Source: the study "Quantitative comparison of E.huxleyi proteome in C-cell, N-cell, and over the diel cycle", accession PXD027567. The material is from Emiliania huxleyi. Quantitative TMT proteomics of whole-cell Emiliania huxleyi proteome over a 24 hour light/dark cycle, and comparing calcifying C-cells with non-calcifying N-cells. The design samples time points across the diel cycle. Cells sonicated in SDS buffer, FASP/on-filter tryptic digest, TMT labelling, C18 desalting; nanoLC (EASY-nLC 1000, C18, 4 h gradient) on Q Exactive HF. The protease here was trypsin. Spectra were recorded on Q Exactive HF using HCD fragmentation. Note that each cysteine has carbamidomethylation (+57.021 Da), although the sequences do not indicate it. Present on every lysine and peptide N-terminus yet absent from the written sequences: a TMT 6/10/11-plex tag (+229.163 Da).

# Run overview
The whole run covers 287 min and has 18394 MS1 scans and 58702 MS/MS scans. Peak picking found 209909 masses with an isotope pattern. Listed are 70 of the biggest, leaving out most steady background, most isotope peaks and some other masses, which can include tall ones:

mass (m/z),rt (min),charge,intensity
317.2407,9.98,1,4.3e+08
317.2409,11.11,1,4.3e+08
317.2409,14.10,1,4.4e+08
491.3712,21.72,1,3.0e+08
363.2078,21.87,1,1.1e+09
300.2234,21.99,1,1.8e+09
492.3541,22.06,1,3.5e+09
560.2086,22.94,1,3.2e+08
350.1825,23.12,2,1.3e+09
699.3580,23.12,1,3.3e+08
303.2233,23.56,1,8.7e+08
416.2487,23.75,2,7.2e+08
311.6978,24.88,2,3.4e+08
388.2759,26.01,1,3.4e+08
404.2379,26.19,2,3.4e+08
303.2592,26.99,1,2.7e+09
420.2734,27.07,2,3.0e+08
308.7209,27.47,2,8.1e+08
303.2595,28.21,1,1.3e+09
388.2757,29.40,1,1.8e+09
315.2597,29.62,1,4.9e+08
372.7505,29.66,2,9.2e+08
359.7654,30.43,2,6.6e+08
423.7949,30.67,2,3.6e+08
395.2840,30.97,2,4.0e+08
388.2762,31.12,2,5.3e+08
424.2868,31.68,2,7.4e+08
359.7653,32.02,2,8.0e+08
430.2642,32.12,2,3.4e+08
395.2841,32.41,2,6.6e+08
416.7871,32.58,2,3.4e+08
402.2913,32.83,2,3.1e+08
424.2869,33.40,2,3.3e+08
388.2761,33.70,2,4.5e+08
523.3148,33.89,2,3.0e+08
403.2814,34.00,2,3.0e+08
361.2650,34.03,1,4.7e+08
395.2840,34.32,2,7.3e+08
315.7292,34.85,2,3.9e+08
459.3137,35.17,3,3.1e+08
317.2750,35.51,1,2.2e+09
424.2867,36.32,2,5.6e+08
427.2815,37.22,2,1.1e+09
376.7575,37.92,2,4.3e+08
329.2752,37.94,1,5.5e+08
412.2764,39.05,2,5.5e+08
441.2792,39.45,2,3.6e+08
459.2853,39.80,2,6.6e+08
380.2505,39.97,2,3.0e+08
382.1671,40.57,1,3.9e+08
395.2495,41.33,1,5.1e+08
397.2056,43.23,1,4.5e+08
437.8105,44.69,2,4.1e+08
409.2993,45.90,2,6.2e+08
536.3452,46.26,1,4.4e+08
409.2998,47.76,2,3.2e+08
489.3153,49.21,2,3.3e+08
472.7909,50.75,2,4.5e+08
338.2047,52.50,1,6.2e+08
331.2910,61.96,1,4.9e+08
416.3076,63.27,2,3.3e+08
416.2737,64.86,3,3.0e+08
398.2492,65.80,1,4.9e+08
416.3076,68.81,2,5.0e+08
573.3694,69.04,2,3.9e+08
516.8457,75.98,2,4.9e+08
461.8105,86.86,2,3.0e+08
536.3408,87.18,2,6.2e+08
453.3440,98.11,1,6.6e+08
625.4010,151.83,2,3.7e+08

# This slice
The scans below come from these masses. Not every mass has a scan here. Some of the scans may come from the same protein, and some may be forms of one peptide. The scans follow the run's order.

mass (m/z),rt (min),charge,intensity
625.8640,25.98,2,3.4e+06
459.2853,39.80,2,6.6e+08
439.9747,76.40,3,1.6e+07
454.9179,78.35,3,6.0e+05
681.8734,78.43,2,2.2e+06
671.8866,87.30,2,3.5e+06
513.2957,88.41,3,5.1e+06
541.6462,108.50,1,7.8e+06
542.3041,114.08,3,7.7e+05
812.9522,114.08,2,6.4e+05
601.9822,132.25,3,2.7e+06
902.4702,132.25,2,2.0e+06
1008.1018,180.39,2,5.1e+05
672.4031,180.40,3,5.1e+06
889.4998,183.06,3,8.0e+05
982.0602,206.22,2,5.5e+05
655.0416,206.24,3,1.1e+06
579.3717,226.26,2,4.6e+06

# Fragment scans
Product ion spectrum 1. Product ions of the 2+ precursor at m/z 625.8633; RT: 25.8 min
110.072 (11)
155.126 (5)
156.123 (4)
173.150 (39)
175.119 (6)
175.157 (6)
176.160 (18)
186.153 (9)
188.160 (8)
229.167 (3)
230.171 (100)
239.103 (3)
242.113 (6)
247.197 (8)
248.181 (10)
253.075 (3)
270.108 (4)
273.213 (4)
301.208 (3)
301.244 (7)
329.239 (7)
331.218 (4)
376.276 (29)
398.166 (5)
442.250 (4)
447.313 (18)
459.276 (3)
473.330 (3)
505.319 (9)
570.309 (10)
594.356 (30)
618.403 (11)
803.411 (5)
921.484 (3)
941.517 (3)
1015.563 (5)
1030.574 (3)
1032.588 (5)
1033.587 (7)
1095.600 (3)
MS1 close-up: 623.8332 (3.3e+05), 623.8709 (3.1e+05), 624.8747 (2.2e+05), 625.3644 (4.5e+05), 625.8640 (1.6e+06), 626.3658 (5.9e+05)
Peaks accounted for: cleaved tag (230.171), a1 (301.244), b1 (329.239), y1 (376.276), y2 (447.313), b4-NH3 (570.309), b6 (803.411), y7 (921.484)
Putative peptide: VGNSTDAK at M+1
Confidence: about even, 50%
Alternative assignments: none of these, about even, 50%

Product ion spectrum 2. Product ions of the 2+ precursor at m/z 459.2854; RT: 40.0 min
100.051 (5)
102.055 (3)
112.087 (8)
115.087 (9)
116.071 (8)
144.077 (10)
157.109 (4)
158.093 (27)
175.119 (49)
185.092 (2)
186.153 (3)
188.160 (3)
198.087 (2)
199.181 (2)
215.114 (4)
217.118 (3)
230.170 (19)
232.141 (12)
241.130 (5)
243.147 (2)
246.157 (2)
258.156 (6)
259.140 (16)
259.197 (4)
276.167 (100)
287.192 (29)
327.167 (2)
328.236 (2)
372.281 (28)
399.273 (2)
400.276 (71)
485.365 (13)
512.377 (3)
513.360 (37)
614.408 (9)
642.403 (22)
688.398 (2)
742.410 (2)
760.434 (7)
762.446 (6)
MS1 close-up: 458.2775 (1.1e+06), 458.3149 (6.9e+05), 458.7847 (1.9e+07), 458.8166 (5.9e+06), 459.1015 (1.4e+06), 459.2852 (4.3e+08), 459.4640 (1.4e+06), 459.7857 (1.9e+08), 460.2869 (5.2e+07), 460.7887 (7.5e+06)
Peaks accounted for: none made
Putative peptide: none found

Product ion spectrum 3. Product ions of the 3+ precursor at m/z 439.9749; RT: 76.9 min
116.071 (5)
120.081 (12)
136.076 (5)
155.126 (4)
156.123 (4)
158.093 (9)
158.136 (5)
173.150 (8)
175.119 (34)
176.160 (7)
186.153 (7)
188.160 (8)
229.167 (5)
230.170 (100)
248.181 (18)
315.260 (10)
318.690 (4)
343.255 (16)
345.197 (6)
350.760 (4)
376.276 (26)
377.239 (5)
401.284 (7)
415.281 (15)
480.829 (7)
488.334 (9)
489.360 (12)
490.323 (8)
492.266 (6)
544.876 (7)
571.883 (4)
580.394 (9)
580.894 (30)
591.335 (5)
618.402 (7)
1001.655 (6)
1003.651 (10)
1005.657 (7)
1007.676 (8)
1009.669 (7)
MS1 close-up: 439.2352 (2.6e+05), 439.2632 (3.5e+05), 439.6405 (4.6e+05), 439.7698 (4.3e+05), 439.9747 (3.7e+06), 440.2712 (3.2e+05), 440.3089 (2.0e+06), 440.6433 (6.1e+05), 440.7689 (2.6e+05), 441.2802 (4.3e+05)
Peaks accounted for: none made
Putative peptide: unknown

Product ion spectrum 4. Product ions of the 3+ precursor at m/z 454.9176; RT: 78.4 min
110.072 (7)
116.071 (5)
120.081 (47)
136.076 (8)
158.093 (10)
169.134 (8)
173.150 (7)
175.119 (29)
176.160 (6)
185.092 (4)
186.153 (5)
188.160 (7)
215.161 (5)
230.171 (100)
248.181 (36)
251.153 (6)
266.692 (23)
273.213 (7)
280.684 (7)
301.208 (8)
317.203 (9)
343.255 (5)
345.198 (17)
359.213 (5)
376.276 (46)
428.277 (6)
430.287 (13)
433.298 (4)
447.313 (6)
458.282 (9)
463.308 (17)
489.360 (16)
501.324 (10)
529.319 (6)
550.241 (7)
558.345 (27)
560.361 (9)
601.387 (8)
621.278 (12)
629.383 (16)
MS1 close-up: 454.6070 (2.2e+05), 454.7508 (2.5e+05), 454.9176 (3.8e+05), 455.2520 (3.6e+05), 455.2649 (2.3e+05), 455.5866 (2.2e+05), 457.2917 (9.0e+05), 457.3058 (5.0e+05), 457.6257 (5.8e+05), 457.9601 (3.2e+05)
Peaks accounted for: y1-NH3 (158.093), y1 (175.119), cleaved tag (230.171), b1 (317.203), b2 (430.287), b3 (501.324), y4 (550.241), b4 (558.345), a5 (601.387), y5 (621.278), b5 (629.383)
Putative peptide: SLAGAIANCTR
Confidence: almost certain, 99%
Alternative assignments: none in contention

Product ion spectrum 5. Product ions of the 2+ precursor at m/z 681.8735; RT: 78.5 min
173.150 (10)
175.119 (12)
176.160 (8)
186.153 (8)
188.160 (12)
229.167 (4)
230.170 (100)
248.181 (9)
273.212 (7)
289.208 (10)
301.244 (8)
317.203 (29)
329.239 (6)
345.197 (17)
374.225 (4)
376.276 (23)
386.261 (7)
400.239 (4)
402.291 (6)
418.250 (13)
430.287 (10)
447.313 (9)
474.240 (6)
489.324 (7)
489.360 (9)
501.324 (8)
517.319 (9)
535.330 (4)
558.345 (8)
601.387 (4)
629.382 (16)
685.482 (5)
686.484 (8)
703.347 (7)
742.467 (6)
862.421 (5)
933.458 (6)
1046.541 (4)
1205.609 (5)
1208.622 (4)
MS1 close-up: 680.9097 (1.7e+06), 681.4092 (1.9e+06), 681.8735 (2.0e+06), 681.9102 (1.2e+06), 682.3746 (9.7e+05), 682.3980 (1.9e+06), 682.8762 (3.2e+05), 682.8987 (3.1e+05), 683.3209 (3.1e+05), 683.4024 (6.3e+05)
Same neutral mass as scan 4, in a different charge state and at about the same time. The peaks in common include scan 4's b1, b2, b3, b4, b5 and y1.
Peaks accounted for: y1 (175.119), cleaved tag (230.170), a1 (289.208), b1 (317.203), a2 (402.291), b2 (430.287), b3 (501.324), b4 (558.345), a5 (601.387), b5 (629.382), b6 (742.467), y8 (862.421), y9 (933.458), y10 (1046.541)
Putative peptide: SLAGAIANCTR
Confidence: almost certain, 99%
Alternative assignments: none in contention

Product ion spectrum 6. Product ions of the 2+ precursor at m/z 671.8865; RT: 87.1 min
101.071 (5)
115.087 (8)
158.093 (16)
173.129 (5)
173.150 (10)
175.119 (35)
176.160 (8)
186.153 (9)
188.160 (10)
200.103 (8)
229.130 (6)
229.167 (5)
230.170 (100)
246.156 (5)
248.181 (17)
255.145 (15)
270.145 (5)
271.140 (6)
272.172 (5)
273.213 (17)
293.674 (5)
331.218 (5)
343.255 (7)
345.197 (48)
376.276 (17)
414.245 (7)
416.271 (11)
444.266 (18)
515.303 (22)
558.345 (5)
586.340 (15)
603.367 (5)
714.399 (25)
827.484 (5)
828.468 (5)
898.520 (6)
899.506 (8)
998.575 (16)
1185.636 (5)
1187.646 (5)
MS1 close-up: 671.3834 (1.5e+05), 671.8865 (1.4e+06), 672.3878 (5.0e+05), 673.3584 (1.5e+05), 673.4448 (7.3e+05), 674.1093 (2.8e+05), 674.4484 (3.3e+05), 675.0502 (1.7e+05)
Peaks accounted for: imm. Q (101.071), y1-NH3 (158.093), y1 (175.119), internal AQ (200.103), y2-NH3 (229.130), cleaved tag (230.170), y2 (246.156), internal AAQ (271.140), b1 (345.197), a2 (416.271), b2 (444.266), b3 (515.303), a4 (558.345), b4 (586.340), b5 (714.399), b6 (827.484), y8 (828.468), b7 (898.520), y9 (899.506), y10 (998.575)
Putative peptide: DVAAQIAAQAR
Confidence: almost certain, 99%
Alternative assignments: none in contention

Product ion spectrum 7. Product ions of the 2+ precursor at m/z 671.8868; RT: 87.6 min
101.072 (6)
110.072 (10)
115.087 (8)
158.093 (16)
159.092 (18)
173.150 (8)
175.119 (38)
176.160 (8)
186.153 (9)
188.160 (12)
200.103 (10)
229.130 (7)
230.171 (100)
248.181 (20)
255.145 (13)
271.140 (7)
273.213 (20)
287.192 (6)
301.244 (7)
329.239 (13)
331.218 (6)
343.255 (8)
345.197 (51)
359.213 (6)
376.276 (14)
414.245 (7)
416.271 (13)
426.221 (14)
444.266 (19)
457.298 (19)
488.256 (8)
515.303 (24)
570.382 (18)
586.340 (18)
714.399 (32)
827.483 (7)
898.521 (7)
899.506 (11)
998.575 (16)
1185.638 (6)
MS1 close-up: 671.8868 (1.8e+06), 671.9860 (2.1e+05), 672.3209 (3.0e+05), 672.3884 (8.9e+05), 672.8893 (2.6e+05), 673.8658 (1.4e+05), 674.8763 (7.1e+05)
The same precursor as scan 6. Shared peaks include scan 6's b3, b4, b5, b6, b7, y1, y9 and y10.
Peaks accounted for: imm. Q (101.072), y1-NH3 (158.093), y1 (175.119), internal AQ (200.103), y2-NH3 (229.130), cleaved tag (230.171), internal AAQ (271.140), b1 (345.197), a2 (416.271), b2 (444.266), b3 (515.303), b4 (586.340), b5 (714.399), b6 (827.483), b7 (898.521), y9 (899.506), y10 (998.575)
Putative peptide: DVAAQIAAQAR
Confidence: almost certain, 99%
Alternative assignments: none in contention

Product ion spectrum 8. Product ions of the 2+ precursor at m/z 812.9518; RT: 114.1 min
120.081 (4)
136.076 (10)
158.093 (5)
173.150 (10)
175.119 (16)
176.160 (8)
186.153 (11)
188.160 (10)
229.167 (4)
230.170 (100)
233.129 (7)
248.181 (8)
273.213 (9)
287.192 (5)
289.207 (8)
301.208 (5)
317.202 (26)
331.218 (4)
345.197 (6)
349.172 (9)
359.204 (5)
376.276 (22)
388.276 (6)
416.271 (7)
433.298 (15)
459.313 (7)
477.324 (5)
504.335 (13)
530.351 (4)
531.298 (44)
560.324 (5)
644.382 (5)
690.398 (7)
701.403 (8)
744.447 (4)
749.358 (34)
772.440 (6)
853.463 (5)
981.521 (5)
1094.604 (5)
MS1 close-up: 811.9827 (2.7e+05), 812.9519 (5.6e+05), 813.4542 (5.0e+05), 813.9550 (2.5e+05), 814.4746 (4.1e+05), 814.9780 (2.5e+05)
Peaks accounted for: imm. Y (136.076), cleaved tag (230.170), a1 (289.207), b1 (317.202), y1 (376.276), a2 (388.276), b2 (416.271), y2 (433.298), y3 (504.335), b3 (531.298), b4 (644.382), y5 (690.398), b5 (701.403), a6 (744.447), b6 (772.440), y6 (853.463), y8 (981.521), y9 (1094.604)
Putative peptide: SVDLGAYGEAGK
Confidence: almost certain, 99%
Alternative assignments: none in contention

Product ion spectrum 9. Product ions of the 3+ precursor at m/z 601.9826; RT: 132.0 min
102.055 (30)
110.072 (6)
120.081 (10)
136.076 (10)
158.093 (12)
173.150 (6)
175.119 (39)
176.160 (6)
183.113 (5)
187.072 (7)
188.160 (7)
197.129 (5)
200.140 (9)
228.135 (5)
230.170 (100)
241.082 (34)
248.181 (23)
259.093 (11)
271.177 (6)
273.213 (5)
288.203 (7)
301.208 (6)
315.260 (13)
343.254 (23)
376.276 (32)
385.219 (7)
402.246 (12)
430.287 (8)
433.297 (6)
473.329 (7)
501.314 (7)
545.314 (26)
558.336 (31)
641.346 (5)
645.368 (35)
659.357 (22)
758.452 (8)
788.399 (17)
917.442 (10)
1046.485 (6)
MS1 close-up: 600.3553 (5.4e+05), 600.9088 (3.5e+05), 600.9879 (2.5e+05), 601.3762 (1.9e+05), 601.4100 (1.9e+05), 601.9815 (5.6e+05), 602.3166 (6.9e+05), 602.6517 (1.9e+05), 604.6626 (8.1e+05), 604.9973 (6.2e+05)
Peaks accounted for: imm. E (102.055), y1-NH3 (158.093), y1 (175.119), internal GE (187.072), internal NL-CO (200.140), internal NL (228.135), cleaved tag (230.170), internal EE-H2O (241.082), internal EE (259.093), y2-NH3 (271.177), y2 (288.203), a1 (315.260), b1 (343.254), y3-NH3 (385.219), y3 (402.246), b2 (430.287), y4 (501.314), b3 (545.314), y5 (558.336), b5-H2O (641.346), y6 (645.368), b5 (659.357), y7 (758.452), b6 (788.399), b7 (917.442), b8 (1046.485)
Putative peptide: ISDGGEEELSGVNLR
Confidence: almost certain, 99%
Alternative assignments: none in contention

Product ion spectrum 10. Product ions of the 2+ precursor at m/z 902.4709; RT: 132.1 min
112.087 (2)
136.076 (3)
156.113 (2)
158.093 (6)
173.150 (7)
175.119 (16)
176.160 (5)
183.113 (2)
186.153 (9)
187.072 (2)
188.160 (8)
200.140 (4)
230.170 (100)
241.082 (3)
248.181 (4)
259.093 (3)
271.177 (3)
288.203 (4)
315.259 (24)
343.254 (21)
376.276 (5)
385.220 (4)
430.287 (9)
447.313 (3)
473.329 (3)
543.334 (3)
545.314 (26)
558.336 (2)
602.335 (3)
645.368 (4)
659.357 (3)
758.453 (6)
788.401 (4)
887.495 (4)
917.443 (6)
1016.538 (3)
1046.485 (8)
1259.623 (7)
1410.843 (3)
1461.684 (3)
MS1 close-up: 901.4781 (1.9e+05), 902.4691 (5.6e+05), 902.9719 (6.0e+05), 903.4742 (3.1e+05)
Same neutral mass as scan 9, in a different charge state and at about the same time. Recurring here: scan 9's b6, b7, b8, y1, y2, y5, y6 and y7.
Peaks accounted for: imm. R-NH3 (112.087), y1-NH3 (158.093), y1 (175.119), internal GE (187.072), cleaved tag (230.170), internal EE-H2O (241.082), internal EE (259.093), y2-NH3 (271.177), y2 (288.203), a1 (315.259), b1 (343.254), y3-NH3 (385.220), b2 (430.287), b3 (545.314), y5 (558.336), b4 (602.335), y6 (645.368), b5 (659.357), y7 (758.453), b6 (788.401), y8 (887.495), b7 (917.443), y9 (1016.538), b8 (1046.485), y12 (1259.623), y14 (1461.684)
Putative peptide: ISDGGEEELSGVNLR
Confidence: almost certain, 99%
Alternative assignments: none in contention

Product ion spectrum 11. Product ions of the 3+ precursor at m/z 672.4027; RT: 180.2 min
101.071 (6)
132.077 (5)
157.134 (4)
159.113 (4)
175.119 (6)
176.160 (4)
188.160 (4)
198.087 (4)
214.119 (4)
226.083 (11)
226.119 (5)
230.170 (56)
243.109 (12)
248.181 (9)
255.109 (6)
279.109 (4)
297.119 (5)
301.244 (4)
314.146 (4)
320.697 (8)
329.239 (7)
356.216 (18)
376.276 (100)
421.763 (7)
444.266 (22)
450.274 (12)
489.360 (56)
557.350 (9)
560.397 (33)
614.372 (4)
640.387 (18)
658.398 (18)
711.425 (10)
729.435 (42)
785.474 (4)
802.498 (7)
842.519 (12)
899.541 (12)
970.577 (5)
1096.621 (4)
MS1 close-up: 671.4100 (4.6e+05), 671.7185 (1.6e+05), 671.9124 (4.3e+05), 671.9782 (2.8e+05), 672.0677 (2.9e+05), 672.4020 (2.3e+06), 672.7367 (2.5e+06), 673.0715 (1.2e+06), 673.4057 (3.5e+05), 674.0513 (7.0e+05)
Peaks accounted for: imm. Q (101.071), internal VN (214.119), cleaved tag (230.170), internal NQ (243.109), a1 (301.244), internal NQA (314.146), b1 (329.239), y1 (376.276), b2 (444.266), y2 (489.360), b3 (557.350), y3 (560.397), b4-H2O (640.387), b4 (658.398), b5-H2O (711.425), b5 (729.435), y5-NH3 (785.474), y5 (802.498), b6 (842.519), b7 (899.541), b8 (970.577), b10-H2O (1096.621)
Putative peptide: VDLTAIGAGSVNQAIK
Confidence: almost certain, 99%
Alternative assignments: none in contention

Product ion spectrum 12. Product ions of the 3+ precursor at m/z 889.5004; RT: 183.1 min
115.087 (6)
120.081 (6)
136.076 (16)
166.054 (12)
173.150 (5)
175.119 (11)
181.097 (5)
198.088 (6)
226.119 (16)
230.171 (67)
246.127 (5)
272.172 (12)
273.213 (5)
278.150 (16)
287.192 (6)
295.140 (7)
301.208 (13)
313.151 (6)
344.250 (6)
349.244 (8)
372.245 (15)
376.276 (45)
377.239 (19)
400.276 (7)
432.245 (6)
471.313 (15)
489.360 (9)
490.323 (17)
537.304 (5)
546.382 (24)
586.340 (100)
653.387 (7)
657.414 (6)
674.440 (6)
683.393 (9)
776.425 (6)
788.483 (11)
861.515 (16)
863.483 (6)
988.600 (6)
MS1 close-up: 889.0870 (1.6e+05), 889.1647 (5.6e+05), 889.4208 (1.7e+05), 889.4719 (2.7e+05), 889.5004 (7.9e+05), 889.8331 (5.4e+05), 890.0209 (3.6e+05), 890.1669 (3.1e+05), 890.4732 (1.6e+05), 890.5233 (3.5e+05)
Peaks accounted for: internal PQ (226.119), cleaved tag (230.171), a1 (273.213), internal PQS-H2O (295.140), b1 (301.208), internal PQS (313.151), a2 (344.250), b2 (372.245), y1 (376.276), b3 (471.313), y2 (489.360), internal PPTLQ (537.304), y3 (546.382), b4 (586.340), y4-NH3 (657.414), y4 (674.440), b5 (683.393), y5 (788.483), b7-H2O (863.483), y7 (988.600)
Putative peptide: AAVDPPTLQCIGPQSINQGLK at M+1
Confidence: almost certain, 99%
Alternative assignments: none in contention

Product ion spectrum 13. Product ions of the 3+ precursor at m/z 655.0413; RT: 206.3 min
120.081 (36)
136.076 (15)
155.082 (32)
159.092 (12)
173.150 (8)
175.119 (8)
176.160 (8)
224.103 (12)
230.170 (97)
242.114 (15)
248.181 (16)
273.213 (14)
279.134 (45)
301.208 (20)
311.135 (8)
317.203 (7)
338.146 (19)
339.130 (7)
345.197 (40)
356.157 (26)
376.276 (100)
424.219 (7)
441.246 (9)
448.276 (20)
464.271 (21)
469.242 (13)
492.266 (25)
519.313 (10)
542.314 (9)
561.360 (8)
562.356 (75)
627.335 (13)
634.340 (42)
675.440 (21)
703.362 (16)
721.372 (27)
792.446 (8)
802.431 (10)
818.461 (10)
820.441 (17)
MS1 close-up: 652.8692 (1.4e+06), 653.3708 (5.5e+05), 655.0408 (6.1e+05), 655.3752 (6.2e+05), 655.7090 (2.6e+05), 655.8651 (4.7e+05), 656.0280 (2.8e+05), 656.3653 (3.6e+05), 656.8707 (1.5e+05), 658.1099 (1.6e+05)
Peaks accounted for: imm. F (120.081), internal PG (155.082), imm. W (159.092), internal PGS-H2O (224.103), cleaved tag (230.170), internal PGS (242.114), a1 (273.213), b1 (301.208), internal PGSN (356.157), y1 (376.276), b2 (448.276), internal PGSNL (469.242), b3 (519.313), y2 (562.356), b4 (634.340), y3 (675.440), b5-H2O (703.362), b5 (721.372), a6 (792.446), b6-H2O (802.431), b6 (820.441)
Putative peptide: AFADSVPGSNLLWK
Confidence: almost certain, 99%
Alternative assignments: none in contention

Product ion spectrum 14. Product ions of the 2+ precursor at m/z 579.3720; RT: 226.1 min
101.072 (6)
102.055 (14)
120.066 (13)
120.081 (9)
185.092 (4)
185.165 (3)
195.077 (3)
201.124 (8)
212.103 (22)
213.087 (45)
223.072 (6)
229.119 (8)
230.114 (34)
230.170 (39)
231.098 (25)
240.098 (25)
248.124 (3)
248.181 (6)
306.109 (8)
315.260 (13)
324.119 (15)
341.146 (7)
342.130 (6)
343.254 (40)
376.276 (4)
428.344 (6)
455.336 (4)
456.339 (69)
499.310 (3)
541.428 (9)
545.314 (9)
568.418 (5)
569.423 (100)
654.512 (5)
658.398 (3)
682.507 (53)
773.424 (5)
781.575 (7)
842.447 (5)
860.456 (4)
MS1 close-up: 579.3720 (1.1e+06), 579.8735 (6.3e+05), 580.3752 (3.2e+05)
Peaks accounted for: imm. Q (101.072), y1-H2O (102.055), y1 (120.066), internal VE-CO (201.124), internal VE (229.119), y2-H2O (230.114), cleaved tag (230.170), y2-NH3 (231.098), y2 (248.124), a1 (315.260), b1 (343.254), a2 (428.344), b2 (456.339), a3 (541.428), b3 (569.423), a4 (654.512), b4 (682.507), b5 (781.575)
Putative peptide: LLLLVEQT
Confidence: almost certain, 99%
Alternative assignments: none in contention

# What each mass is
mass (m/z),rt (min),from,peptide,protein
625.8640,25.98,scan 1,VGNSTDAK at M+1 (uncertain),"Stage V sporulation protein S (R1BYH0), if the peptide is right"
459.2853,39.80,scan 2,unassigned,-
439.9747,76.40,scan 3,unassigned,-
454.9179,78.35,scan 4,SLAGAIANCTR,Stage V sporulation protein S (R1BYH0)
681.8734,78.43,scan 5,SLAGAIANCTR,Stage V sporulation protein S (R1BYH0)
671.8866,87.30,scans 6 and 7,DVAAQIAAQAR,Stage V sporulation protein S (R1BYH0)
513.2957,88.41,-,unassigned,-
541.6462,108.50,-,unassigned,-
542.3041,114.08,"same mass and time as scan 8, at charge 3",SVDLGAYGEAGK,Uncharacterized protein (R1ET30)
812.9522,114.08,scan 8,SVDLGAYGEAGK,Uncharacterized protein (R1ET30)
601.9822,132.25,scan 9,ISDGGEEELSGVNLR,Stage V sporulation protein S (R1BYH0)
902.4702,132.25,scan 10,ISDGGEEELSGVNLR,Stage V sporulation protein S (R1BYH0)
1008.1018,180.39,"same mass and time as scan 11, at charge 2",VDLTAIGAGSVNQAIK,Stage V sporulation protein S (R1BYH0)
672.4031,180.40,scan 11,VDLTAIGAGSVNQAIK,Stage V sporulation protein S (R1BYH0)
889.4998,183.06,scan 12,AAVDPPTLQCIGPQSINQGLK at M+1,Stage V sporulation protein S (R1BYH0)
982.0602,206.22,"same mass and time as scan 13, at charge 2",AFADSVPGSNLLWK,Uncharacterized protein (R1ET30)
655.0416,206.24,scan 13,AFADSVPGSNLLWK,Uncharacterized protein (R1ET30)
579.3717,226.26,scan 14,LLLLVEQT,Stage V sporulation protein S (R1BYH0)

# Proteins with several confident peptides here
- Scans 4, 5, 6, 7, 9, 10, 11, 12 and 14: 6 peptides of Stage V sporulation protein S (EMIHUDRAFT_370690, R1BYH0). These scans cover residues 42-73, 105-119, 147-157, 162-177 and 218-225 of its 225 residues. Scan 1 may belong here too.
- Scans 8 and 13: 2 peptides of Uncharacterized protein (EMIHUDRAFT_237136, R1ET30). These scans cover residues 90-101 and 112-125 of its 162 residues.